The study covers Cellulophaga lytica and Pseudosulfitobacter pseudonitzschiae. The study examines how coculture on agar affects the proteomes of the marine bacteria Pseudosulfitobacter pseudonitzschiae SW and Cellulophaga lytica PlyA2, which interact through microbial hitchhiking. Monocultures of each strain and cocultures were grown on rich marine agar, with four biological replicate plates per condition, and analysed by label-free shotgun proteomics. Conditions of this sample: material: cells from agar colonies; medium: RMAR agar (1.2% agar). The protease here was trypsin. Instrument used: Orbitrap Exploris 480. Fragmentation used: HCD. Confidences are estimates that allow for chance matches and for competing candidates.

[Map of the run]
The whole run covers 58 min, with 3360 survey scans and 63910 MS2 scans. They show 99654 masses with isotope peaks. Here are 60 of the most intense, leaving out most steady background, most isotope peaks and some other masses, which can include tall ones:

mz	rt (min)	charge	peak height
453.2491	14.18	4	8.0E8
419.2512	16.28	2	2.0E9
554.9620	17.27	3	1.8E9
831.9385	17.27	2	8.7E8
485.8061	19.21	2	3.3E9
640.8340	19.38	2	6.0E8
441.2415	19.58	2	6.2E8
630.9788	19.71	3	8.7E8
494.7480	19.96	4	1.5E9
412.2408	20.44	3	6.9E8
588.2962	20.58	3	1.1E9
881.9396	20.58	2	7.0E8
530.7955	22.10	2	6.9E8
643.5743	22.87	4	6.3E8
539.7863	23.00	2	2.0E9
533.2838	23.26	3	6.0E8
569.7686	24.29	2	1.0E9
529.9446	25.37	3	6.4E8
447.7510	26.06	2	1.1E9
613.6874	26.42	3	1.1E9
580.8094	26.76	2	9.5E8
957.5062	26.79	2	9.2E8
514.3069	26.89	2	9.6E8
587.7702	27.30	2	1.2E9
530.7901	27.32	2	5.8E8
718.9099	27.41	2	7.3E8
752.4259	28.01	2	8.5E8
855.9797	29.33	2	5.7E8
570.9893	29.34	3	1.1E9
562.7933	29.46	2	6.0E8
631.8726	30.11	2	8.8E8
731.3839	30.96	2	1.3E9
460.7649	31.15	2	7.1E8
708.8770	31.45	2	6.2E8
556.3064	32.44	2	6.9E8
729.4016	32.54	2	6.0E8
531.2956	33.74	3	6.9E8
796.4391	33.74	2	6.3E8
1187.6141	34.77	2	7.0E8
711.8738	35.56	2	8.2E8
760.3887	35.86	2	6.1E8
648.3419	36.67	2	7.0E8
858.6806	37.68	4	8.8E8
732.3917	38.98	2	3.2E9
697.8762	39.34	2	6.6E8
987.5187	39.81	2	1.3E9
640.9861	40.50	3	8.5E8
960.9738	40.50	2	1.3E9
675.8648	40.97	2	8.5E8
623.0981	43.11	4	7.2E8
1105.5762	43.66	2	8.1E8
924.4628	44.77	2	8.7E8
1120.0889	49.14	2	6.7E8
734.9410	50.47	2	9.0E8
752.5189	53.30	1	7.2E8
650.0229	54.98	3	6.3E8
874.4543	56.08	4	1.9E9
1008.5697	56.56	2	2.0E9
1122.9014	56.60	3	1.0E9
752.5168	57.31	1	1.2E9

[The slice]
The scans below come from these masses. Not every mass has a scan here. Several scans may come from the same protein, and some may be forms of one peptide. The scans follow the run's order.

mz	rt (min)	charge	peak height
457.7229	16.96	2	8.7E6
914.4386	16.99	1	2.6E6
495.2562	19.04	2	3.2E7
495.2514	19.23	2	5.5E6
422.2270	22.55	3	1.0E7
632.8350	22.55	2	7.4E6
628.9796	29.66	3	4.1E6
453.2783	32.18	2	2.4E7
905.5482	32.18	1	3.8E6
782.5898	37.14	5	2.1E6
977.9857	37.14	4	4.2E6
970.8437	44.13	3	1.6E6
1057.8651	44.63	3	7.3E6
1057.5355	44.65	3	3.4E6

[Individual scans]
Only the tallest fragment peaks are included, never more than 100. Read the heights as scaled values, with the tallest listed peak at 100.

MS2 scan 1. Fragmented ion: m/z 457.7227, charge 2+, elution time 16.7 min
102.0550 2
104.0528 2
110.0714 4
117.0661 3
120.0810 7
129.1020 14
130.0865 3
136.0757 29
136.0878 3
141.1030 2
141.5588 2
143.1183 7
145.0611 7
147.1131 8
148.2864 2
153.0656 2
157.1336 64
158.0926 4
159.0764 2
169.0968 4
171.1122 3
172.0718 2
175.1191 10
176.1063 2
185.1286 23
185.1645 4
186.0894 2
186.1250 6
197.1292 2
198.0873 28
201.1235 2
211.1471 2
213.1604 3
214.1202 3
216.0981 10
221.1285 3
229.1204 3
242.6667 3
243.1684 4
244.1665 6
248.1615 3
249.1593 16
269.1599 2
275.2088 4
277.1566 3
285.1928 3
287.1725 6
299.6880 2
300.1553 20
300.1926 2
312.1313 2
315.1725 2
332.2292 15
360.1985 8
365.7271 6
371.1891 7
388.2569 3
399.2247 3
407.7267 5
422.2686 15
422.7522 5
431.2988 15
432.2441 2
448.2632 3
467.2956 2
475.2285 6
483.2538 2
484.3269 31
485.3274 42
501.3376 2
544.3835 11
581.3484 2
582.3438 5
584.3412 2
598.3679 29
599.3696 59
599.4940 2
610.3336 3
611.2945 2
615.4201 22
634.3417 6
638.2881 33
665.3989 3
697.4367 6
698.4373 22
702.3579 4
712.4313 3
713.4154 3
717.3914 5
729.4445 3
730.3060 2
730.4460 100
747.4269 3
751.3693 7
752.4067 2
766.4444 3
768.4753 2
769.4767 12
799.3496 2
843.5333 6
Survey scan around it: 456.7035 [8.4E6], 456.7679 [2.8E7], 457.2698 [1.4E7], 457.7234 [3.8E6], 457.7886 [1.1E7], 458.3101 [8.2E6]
Top hit: YLYDANR, 0.90
Source protein: Phosphoglycerate dehydrogenase (Celly_2991, F0RCS6)
Fragment annotation:
136.0757,Imm-Y
158.0926,y1-NH3
175.1191,y1
249.1593,a2
277.1566,b2
360.1985,y3
475.2285,y4
638.2881,y5
751.3693,y6
Likely co-fragmented peptide: GSAVNPVLR, 2+, precursor 456.77. Ions: b2 145.0611, b3 216.0981, y4 484.3269, y5 598.3679, y6 697.4367, y7 768.4753

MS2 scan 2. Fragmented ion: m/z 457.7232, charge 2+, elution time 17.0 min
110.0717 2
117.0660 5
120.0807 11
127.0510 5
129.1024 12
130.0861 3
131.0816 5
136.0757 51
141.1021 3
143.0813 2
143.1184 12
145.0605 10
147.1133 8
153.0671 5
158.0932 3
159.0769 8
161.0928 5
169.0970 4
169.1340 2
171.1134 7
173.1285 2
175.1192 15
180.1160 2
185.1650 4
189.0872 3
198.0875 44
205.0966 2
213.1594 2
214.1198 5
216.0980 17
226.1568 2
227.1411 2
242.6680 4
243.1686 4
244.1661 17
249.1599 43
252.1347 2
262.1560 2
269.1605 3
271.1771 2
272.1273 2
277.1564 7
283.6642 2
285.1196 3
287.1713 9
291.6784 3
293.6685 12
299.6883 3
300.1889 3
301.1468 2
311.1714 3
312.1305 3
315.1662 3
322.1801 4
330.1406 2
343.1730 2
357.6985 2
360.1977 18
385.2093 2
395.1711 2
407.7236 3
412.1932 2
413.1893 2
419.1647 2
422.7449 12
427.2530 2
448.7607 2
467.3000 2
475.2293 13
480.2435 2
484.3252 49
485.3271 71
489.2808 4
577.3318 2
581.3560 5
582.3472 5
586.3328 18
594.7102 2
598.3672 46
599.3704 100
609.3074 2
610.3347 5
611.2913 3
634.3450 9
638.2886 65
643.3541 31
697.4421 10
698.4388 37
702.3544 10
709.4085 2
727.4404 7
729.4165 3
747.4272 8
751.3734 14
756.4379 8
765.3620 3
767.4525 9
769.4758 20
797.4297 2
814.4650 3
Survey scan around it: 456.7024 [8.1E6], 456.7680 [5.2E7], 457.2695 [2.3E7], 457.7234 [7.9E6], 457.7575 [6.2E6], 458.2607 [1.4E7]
The same precursor as scan 1 and at about the same time. Recurring here: scan 1's b2, y1, y3, y4, y5 and y6.
Top hit: YLYDANR, 0.95
Source protein: Phosphoglycerate dehydrogenase (Celly_2991, F0RCS6)
Fragment annotation:
136.0757,Imm-Y
158.0932,y1-NH3
175.1192,y1
249.1599,a2
277.1564,b2
343.1730,y3-NH3
360.1977,y3
475.2293,y4
638.2886,y5
751.3734,y6
Likely co-fragmented peptide: GSAVNPVLR, 2+, precursor 456.77. Ions: b2 145.0605, b3 216.0980, b4 315.1662, y4 484.3252, y5 598.3672

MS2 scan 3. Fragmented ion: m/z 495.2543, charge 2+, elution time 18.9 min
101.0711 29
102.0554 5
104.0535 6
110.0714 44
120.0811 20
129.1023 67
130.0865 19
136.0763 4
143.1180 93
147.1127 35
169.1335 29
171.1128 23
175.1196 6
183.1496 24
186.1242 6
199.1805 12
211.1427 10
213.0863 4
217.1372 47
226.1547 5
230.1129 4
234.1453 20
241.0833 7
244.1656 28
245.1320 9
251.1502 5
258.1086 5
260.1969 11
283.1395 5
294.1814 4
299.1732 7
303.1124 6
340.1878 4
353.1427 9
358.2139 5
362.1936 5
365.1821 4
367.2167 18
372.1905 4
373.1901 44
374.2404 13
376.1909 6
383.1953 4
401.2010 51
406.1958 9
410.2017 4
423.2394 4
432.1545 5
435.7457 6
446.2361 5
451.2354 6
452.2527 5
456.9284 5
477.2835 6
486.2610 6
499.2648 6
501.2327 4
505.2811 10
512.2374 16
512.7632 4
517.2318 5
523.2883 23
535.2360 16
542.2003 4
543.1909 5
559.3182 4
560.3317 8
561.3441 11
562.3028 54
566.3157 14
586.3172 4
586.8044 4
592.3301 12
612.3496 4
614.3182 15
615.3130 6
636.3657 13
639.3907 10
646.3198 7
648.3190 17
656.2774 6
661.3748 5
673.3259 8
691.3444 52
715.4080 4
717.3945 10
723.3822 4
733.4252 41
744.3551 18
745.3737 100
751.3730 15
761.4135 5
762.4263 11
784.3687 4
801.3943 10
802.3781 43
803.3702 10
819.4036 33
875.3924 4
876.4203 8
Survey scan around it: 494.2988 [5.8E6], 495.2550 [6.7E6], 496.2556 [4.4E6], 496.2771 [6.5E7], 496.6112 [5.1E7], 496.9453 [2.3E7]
Top hit: IMPLEGDSK, 0.99
Source protein: Phosphoglycerate dehydrogenase (Celly_2991, F0RCS6)
Fragment annotation:
102.0554,Imm-E
104.0535,Imm-M
129.1023,y1-H2O
130.0865,y1-NH3
147.1127,y1
217.1372,a2
234.1453,y2
245.1320,b2
340.1878,int PLE
373.1901,y7^2+
406.1958,y4
512.2374,int PLEGD
535.2360,y5
648.3190,y6
745.3737,y7
876.4203,y8

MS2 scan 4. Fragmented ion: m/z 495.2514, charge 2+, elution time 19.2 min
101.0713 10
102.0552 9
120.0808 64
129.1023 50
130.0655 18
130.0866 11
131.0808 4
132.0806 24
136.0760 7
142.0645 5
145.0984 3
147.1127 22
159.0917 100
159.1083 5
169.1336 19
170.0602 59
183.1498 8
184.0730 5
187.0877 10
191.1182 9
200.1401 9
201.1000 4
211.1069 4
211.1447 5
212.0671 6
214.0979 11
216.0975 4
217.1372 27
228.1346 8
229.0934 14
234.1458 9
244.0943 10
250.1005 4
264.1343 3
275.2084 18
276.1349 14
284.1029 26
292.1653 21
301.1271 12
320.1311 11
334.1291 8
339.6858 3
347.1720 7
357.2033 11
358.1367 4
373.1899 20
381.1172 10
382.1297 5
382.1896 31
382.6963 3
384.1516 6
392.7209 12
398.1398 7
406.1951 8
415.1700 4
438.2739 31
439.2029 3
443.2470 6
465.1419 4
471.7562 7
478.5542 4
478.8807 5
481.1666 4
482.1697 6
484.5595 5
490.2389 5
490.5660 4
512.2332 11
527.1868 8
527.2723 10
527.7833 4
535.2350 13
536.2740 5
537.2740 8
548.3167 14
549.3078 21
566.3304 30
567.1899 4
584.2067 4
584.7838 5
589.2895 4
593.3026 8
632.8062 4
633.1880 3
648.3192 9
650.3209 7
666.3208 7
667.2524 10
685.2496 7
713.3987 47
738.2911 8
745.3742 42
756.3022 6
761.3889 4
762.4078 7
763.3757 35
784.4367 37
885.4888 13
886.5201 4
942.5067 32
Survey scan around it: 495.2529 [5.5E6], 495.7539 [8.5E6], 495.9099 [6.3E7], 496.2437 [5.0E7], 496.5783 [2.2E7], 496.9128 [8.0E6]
Same precursor as scan 3 and at about the same time. Recurring here: scan 3's y1, y2, y4, y5, y6, y7 and y7^2+.
Top hit: IMPLEGDSK, 0.90
Source protein: Phosphoglycerate dehydrogenase (Celly_2991, F0RCS6)
Fragment annotation:
102.0552,Imm-E
129.1023,y1-H2O
130.0866,y1-NH3
147.1127,y1
217.1372,a2
234.1458,y2
373.1899,y7^2+
406.1951,y4
535.2350,y5
648.3192,y6
745.3742,y7

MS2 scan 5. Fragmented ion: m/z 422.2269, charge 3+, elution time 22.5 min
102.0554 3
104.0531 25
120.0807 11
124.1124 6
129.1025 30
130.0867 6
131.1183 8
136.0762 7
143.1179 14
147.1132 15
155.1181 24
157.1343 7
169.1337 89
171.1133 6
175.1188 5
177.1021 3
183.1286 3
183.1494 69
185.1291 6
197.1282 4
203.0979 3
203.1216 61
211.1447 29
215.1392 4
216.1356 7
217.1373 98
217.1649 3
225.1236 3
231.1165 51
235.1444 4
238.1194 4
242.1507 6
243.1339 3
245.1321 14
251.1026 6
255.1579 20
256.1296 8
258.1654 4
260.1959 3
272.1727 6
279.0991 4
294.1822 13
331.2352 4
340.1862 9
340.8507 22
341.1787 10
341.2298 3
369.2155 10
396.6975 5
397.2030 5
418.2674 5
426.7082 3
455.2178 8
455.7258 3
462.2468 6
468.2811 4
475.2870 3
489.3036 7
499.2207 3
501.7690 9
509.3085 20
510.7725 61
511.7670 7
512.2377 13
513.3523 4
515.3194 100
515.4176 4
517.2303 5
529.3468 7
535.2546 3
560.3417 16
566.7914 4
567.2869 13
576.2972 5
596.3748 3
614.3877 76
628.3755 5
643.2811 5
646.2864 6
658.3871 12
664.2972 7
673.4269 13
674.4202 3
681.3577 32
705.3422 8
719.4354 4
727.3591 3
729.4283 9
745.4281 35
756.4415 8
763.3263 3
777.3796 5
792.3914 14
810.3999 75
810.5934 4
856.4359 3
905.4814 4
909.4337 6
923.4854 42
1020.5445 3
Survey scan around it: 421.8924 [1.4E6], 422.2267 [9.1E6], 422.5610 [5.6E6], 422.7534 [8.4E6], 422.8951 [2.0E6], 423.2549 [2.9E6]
Against scan 3, this peptide measures about 275.16 Da heavier. The peaks in common include that scan's b2 and y1. Shifted by that mass: scan 3's y2 to 509.3085 (y4 here), y4 to 681.3577 (y6 here), y5 to 810.3999 (y7 here), y6 to 923.4854 (y8 here), y7 to 1020.5445 (y9 here).
Top hit: IMPLEGDSKFK, 0.99
Source protein: Phosphoglycerate dehydrogenase (Celly_2991, F0RCS6)
Fragment annotation:
102.0554,Imm-E
104.0531,Imm-M
120.0807,Imm-F
129.1025,y1-H2O
130.0867,y1-NH3
147.1132,y1
217.1373,a2
245.1321,b2
255.1579,y4^2+
294.1822,y2
340.1862,int PLE
340.8507,y9^3+
341.1787,y6^2+
396.6975,y7-H2O^2+
462.2468,y8^2+
501.7690,y9-H2O^2+
509.3085,y4
510.7725,y9^2+
512.2377,int PLEGD
567.2869,y10-H2O^2+
576.2972,y10^2+
681.3577,y6
792.3914,y7-H2O
810.3999,y7
905.4814,y8-H2O
923.4854,y8
1020.5445,y9
Likely co-fragmented peptide: VMVPSALK, 2+, precursor 422.75. Ions: b2 231.1165, y2 260.1959, y3 331.2352, y4 418.2674, y5 515.3194, y6 614.3877, y7 745.4281

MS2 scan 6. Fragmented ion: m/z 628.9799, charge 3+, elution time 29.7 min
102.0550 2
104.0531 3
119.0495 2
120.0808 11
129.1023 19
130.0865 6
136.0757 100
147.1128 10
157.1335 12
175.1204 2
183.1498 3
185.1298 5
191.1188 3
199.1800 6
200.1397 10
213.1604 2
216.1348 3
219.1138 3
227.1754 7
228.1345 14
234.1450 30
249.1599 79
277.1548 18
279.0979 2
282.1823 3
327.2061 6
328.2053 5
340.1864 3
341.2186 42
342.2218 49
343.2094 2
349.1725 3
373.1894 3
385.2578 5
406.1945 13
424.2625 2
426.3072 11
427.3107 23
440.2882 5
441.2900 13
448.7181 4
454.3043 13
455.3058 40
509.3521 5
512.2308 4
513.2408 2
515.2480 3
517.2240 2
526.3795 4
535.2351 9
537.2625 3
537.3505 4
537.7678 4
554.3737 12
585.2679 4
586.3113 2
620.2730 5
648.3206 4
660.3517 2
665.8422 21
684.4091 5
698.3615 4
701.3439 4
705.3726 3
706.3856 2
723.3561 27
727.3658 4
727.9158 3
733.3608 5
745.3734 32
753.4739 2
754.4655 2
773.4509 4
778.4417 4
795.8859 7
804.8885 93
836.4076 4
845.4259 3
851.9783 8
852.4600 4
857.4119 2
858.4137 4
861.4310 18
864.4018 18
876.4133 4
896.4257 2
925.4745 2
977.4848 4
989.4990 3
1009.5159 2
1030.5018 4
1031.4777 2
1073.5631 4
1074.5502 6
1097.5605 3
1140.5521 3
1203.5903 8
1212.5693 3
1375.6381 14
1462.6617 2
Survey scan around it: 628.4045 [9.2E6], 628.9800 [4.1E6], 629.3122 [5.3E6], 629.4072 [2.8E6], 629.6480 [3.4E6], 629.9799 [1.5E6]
Against scan 3, this peptide measures about 895.42 Da heavier. The peaks in common include scan 3's y1, y2, y4, y5, y6, y7, y7^2+ and y8. Moved by the same mass: scan 3's b2 to 1140.5521 (b9 here).
Top hit: YLYDANRIMPLEGDSK, 0.99
Source protein: Phosphoglycerate dehydrogenase (Celly_2991, F0RCS6)
Fragment annotation:
102.0550,Imm-E
104.0531,Imm-M
129.1023,y1-H2O
130.0865,y1-NH3
136.0757,Imm-Y
147.1128,y1
216.1348,y2-H2O
234.1450,y2
249.1599,a2
277.1548,b2
279.0979,int YD
340.1864,int PLE
349.1725,y3
373.1894,y7^2+
406.1945,y4
448.7181,b7^2+
517.2240,y5-H2O
535.2351,y5
648.3206,y6
665.8422,y12^2+
723.3561,y13^2+
727.3658,y7-H2O
745.3734,y7
795.8859,y14-H2O^2+
804.8885,y14^2+
861.4310,y15^2+
876.4133,y8
896.4257,b7
989.4990,y9
1009.5159,b8
1140.5521,b9

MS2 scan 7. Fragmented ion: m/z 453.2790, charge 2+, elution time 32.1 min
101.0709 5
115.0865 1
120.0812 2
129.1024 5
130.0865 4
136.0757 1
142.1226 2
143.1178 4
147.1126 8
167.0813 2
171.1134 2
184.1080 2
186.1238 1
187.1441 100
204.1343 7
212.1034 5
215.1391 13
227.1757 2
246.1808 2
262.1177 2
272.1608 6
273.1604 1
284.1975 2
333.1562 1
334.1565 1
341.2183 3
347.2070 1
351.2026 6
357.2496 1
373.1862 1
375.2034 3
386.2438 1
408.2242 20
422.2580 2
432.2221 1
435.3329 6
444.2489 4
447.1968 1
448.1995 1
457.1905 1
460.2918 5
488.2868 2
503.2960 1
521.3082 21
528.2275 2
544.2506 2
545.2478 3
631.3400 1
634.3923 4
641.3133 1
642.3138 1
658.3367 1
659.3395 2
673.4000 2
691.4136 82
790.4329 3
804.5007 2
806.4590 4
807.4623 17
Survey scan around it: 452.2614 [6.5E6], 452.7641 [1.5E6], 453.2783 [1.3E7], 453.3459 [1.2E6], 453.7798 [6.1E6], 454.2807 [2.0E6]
Top hit: TIGIIGFGK, 0.99
Source protein: Phosphoglycerate dehydrogenase (Celly_2991, F0RCS6)
Fragment annotation:
120.0812,Imm-F
129.1024,y1-H2O
130.0865,y1-NH3
143.1178,int IG-CO
147.1126,y1
171.1134,int IG
186.1238,y2-H2O
187.1441,a2
204.1343,y2
215.1391,b2
227.1757,int II
262.1177,int GFG
272.1608,b3
284.1975,int IGI
341.2183,int GIIG
351.2026,y3
375.2034,int IGFG
408.2242,y4
521.3082,y5
634.3923,y6
691.4136,y7
804.5007,y8

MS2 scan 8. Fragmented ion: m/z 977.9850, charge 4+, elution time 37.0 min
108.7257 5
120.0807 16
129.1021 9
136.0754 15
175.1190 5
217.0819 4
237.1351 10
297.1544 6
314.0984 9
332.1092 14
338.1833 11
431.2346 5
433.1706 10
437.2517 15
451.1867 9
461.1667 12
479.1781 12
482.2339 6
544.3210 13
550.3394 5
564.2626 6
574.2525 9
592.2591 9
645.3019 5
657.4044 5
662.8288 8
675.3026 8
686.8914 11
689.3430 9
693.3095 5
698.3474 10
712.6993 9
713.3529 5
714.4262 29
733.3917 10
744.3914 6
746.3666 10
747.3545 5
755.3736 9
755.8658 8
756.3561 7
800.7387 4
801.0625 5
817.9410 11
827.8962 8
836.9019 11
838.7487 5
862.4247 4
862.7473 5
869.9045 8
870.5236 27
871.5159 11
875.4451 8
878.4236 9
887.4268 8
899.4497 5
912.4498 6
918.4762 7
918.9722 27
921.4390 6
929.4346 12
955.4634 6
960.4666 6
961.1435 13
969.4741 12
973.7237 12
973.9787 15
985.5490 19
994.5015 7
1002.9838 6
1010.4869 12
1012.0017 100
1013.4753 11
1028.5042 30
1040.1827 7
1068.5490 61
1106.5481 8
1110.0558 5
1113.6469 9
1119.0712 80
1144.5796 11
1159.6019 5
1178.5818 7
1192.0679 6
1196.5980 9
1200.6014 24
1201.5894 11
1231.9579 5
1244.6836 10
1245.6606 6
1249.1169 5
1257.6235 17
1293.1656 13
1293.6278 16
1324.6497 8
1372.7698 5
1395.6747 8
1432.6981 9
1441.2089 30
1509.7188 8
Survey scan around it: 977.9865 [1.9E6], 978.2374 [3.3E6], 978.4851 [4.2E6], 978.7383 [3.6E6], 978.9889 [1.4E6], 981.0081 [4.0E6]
Top hit: ESDFITVHVPAQANYTIADSDFDKMKDGVGIINAAR, 0.99
Source protein: Phosphoglycerate dehydrogenase (Celly_2991, F0RCS6)
Fragment annotation:
120.0807,Imm-F
136.0754,Imm-Y
175.1190,y1
217.0819,b2
237.1351,int VH
297.1544,int PAQ
314.0984,b3-H2O
332.1092,b3
338.1833,int TVH
431.2346,y4
437.2517,int TVHV
461.1667,b4-H2O
479.1781,b4
482.2339,int PAQAN
544.3210,y5
564.2626,a5
574.2525,b5-H2O
592.2591,b5
645.3019,int PAQANY
657.4044,y6
662.8288,b12^2+
675.3026,b6-H2O
686.8914,y13^2+
689.3430,b13-H2O^2+
693.3095,b6
698.3474,b13^2+
712.6993,y20^3+
714.4262,y7
744.3914,y14^2+
746.3666,y21^3+
755.3736,b14^2+
800.7387,y22^3+
817.9410,y15^2+
827.8962,b15-H2O^2+
836.9019,b15^2+
838.7487,y23^3+
862.4247,y24^3+
870.5236,y9
875.4451,y16^2+
878.4236,b16-H2O^2+
887.4268,b16^2+
918.9722,y17^2+
929.4346,b8
961.1435,y27^3+
973.7237,precursor-NH3^4+
973.9787,precursor-NH3^4+ iso1
985.5490,y10
1002.9838,y19-H2O^2+
1010.4869,b9-H2O
1012.0017,y19^2+
1028.5042,b9
1068.5490,y20^2+
1106.5481,y31^3+
1110.0558,y21-H2O^2+
1113.6469,y11
1119.0712,y21^2+
1178.5818,b11-H2O
1192.0679,y22-NH3^2+
1196.5980,b11
1200.6014,y22^2+
1244.6836,y12
1249.1169,y23-NH3^2+
1257.6235,y23^2+
1324.6497,b12
1372.7698,y13
1395.6747,b13
1432.6981,y27-NH3^2+
1441.2089,y27^2+
1509.7188,b14

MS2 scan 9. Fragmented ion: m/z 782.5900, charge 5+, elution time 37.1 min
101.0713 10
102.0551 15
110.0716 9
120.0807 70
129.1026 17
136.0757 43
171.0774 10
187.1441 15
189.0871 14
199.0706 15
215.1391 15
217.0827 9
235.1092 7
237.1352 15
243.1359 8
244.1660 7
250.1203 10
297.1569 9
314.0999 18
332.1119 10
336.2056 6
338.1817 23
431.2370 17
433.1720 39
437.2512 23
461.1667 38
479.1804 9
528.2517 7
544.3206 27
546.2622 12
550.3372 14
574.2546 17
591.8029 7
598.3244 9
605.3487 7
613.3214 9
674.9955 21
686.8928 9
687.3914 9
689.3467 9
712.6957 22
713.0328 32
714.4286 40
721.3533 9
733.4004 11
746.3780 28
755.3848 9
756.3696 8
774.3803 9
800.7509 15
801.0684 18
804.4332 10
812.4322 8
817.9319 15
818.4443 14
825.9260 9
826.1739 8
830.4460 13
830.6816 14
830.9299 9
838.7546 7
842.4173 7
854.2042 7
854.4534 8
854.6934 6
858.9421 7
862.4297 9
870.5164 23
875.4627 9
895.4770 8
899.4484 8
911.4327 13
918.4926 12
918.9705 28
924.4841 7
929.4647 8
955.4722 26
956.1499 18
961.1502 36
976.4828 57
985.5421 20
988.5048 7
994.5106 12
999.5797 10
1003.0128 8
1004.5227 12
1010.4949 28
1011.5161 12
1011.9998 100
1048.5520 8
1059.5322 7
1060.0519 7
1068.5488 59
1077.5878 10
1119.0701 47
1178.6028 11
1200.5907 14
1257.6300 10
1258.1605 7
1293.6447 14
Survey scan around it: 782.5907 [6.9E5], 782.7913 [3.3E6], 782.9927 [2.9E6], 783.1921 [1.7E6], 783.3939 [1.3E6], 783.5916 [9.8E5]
Same neutral mass as scan 8, at another charge and at about the same time. The peaks in common include scan 8's y20^3+, y21^2+, y21^3+, y22^2+, y23^2+, y23^3+, y24^3+ and y27^3+.
Top hit: ESDFITVHVPAQANYTIADSDFDKMKDGVGIINAAR, 0.99
Source protein: Phosphoglycerate dehydrogenase (Celly_2991, F0RCS6)
Fragment annotation:
101.0713,Imm-Q
102.0551,a1
110.0716,Imm-H
120.0807,Imm-F
136.0757,Imm-Y
187.1441,int IT-CO
189.0871,a2
199.0706,b2-H2O
215.1391,int IT
217.0827,b2
237.1352,int VH
297.1569,int PAQ
314.0999,b3-H2O
332.1119,b3
336.2056,int VHV
338.1817,int TVH
431.2370,y4
437.2512,int TVHV
461.1667,b4-H2O
479.1804,b4
544.3206,y5
574.2546,b5-H2O
674.9955,y19^3+
686.8928,y13^2+
687.3914,y13^2+ iso1
689.3467,b13-H2O^2+
712.6957,y20^3+
713.0328,y20^3+ iso1
714.4286,y7
746.3780,y21^3+
755.3848,b14^2+
774.3803,b7-H2O
817.9319,y15^2+
838.7546,y23^3+
862.4297,y24^3+
870.5164,y9
875.4627,y16^2+
911.4327,b8-H2O
918.9705,y17^2+
961.1502,y27^3+
976.4828,y18^2+
985.5421,y10
1003.0128,y19-H2O^2+
1010.4949,b9-H2O
1011.9998,y19^2+
1059.5322,y20-H2O^2+
1068.5488,y20^2+
1119.0701,y21^2+
1178.6028,b11-H2O
1200.5907,y22^2+
1257.6300,y23^2+

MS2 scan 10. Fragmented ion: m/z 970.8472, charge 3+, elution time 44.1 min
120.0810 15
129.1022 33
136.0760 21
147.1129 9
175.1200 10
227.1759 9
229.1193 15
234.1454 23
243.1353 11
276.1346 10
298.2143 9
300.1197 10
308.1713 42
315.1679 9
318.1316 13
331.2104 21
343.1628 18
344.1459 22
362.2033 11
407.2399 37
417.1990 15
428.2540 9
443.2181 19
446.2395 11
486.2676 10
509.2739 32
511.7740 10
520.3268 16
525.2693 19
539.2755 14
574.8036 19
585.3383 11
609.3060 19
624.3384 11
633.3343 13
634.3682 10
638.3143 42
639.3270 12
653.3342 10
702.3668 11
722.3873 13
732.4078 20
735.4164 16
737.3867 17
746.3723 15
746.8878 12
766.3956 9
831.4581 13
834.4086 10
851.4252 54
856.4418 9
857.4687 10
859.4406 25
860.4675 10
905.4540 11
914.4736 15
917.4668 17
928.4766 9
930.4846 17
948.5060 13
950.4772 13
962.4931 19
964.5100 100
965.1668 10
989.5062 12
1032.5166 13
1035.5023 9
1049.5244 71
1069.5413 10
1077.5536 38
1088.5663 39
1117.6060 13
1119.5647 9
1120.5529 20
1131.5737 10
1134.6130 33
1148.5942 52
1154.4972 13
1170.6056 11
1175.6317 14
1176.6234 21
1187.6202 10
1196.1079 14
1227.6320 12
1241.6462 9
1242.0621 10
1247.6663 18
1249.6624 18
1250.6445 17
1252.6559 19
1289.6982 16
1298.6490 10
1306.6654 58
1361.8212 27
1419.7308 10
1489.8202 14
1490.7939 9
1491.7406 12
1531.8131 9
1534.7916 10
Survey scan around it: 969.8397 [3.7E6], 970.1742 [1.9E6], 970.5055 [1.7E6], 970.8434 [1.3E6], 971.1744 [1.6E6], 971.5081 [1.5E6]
Top hit: GLHVINTPSASSASVAELVFAHLYN(deam)GVR, 0.98
Source protein: Phosphoglycerate dehydrogenase (Celly_2991, F0RCS6)
Fragment annotation:
120.0810,Imm-F
136.0760,Imm-Y
175.1200,y1
308.1713,b3
331.2104,y3
343.1628,int PSAS
407.2399,b4
428.2540,int VINT
446.2395,y4
520.3268,b5
539.2755,y9^2+
609.3060,y5
634.3682,b6
653.3342,b14-NH3^2+
702.3668,b15-H2O^2+
722.3873,y6
735.4164,b7
746.8878,b16^2+
859.4406,y7
917.4668,y17^2+
930.4846,y8
965.1668,precursor-NH3^3+
1077.5536,b11
1088.5663,y21^2+
1176.6234,y10
1196.1079,y23^2+
1252.6559,y24^2+
1289.6982,y11

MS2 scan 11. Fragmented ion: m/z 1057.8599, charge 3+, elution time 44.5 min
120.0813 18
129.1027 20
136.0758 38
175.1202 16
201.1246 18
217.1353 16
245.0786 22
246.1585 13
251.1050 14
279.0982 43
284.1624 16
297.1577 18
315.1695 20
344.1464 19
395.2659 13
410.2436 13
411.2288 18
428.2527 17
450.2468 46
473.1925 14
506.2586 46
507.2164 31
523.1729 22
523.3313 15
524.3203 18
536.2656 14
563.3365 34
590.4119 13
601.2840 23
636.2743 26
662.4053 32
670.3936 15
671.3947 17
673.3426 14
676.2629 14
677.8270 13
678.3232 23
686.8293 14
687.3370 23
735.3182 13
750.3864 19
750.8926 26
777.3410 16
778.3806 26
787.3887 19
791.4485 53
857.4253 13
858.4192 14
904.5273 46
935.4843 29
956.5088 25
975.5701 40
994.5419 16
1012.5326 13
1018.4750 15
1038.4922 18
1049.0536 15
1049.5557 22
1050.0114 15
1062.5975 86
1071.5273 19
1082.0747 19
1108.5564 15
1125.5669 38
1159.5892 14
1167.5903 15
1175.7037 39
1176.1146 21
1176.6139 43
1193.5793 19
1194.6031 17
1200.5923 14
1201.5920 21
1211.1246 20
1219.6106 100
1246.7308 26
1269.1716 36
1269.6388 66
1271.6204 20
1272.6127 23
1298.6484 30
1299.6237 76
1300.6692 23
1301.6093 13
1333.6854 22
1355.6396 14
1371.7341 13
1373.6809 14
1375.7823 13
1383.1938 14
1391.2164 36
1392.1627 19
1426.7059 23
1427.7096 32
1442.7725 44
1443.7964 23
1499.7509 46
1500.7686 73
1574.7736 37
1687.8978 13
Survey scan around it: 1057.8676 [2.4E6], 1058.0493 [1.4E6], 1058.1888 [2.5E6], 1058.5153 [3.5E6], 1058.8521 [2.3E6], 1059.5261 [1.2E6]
Top hit: VIYHDTQVDEATVTVPFFDGQTVSFN(deam)LK, 0.35; alternatively VIYHDTQVDEATVTVPFFDGQ(deam)TVSFNLK, 0.15; alternatively VIYHDTQVDEATVTVPFFDGQTVSFNLK picked at isotope +1, 0.10; alternatively other, 0.40
The extra dalton could be deamidation or an isotope peak.
Source protein: Phosphoglycerate dehydrogenase (Celly_2991, F0RCS6), if the peptide is right
Fragment annotation for the first candidate:
120.0813,Imm-F
129.1027,y1-H2O
136.0758,Imm-Y
536.2656,b9^2+
677.8270,b12-H2O^2+
678.3232,b12-NH3^2+
686.8293,b12^2+
687.3370,b12^2+ iso1
778.3806,b14-NH3^2+
791.4485,y7-H2O
857.4253,b7
994.5419,y9
1071.5273,b9
1108.5564,y20^2+
1271.6204,b11
1272.6127,b11 iso1
1355.6396,b12-NH3
1500.7686,y13

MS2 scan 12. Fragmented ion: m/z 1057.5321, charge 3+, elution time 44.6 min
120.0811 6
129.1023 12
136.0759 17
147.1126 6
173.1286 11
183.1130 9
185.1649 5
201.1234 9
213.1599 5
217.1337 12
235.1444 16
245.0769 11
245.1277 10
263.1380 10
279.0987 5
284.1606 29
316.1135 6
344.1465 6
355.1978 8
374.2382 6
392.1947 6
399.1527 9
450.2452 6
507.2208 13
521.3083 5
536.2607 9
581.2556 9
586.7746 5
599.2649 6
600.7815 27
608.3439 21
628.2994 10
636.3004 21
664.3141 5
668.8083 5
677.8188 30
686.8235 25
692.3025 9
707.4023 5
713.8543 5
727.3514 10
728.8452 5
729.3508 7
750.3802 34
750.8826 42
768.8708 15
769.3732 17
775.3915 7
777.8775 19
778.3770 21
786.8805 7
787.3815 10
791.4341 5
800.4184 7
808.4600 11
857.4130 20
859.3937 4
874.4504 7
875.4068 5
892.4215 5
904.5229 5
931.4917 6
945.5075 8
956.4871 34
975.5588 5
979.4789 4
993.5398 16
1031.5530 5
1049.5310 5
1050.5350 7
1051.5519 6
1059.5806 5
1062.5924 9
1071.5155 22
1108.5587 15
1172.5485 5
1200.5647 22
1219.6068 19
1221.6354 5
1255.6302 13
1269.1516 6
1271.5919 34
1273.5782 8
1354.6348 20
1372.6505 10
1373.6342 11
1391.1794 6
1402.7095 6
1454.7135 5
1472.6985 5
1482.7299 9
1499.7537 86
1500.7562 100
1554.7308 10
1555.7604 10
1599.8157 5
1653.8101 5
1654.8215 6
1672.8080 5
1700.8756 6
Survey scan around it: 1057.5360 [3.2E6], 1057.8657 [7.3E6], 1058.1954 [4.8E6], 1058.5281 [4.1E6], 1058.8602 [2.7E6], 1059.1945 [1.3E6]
Top hit: VIYHDTQVDEATVTVPFFDGQTVSFNLK, 0.99
Source protein: Phosphoglycerate dehydrogenase (Celly_2991, F0RCS6)
Fragment annotation:
120.0811,Imm-F
129.1023,y1-H2O
136.0759,Imm-Y
147.1126,y1
173.1286,int TV-CO
183.1130,int TV-H2O
185.1649,a2
201.1234,int TV
213.1599,b2
217.1337,int PF-CO
245.0769,int DE
245.1277,int PF
316.1135,int DEA
344.1465,int VDE
374.2382,y3
392.1947,int PFF
507.2208,int PFFD
521.3083,y4
536.2607,b9^2+
600.7815,b10^2+
608.3439,y5
628.2994,b5
636.3004,b11^2+
677.8188,b12-H2O^2+
686.8235,b12^2+
692.3025,int PFFDGQ
707.4023,y6
727.3514,b13-H2O^2+
729.3508,b6
750.3802,y13^2+
750.8826,y13^2+ iso1
777.8775,b14-H2O^2+
778.3770,b14-NH3^2+
786.8805,b14^2+
787.3815,b14^2+ iso1
791.4341,y7-NH3
808.4600,y7
857.4130,b7
956.4871,b8
993.5398,y9
1050.5350,y19^2+
1071.5155,b9
1108.5587,y10
1200.5647,b10
1255.6302,y11
1271.5919,b11
1354.6348,b12-H2O
1372.6505,b12
1402.7095,y12
1482.7299,y13-NH3
1499.7537,y13
1500.7562,y13 iso1
1554.7308,b14-H2O
1653.8101,b15-H2O
1654.8215,b15-NH3

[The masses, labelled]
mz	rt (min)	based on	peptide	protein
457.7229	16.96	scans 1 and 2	YLYDANR	Phosphoglycerate dehydrogenase (F0RCS6)
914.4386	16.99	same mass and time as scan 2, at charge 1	YLYDANR	Phosphoglycerate dehydrogenase (F0RCS6)
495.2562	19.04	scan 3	IMPLEGDSK	Phosphoglycerate dehydrogenase (F0RCS6)
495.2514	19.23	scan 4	IMPLEGDSK	Phosphoglycerate dehydrogenase (F0RCS6)
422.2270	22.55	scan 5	IMPLEGDSKFK	Phosphoglycerate dehydrogenase (F0RCS6)
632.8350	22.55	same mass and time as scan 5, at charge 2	IMPLEGDSKFK	Phosphoglycerate dehydrogenase (F0RCS6)
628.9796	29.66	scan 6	YLYDANRIMPLEGDSK	Phosphoglycerate dehydrogenase (F0RCS6)
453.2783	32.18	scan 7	TIGIIGFGK	Phosphoglycerate dehydrogenase (F0RCS6)
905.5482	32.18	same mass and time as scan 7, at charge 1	TIGIIGFGK	Phosphoglycerate dehydrogenase (F0RCS6)
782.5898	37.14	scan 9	ESDFITVHVPAQANYTIADSDFDKMKDGVGIINAAR	Phosphoglycerate dehydrogenase (F0RCS6)
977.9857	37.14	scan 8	ESDFITVHVPAQANYTIADSDFDKMKDGVGIINAAR	Phosphoglycerate dehydrogenase (F0RCS6)
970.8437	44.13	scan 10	GLHVINTPSASSASVAELVFAHLYN(deam)GVR	Phosphoglycerate dehydrogenase (F0RCS6)
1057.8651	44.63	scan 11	VIYHDTQVDEATVTVPFFDGQTVSFN(deam)LK (only a guess)	Phosphoglycerate dehydrogenase (F0RCS6), if the peptide is right
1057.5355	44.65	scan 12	VIYHDTQVDEATVTVPFFDGQTVSFNLK	Phosphoglycerate dehydrogenase (F0RCS6)

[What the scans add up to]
- Scans 1, 2, 3, 4, 5, 6, 7, 8, 9, 10 and 12: 8 peptides of Phosphoglycerate dehydrogenase (Celly_2991, F0RCS6). These scans cover residues 88-133, 149-157, 173-200 and 210-245 of its 317 residues. Scan 11 may belong here too.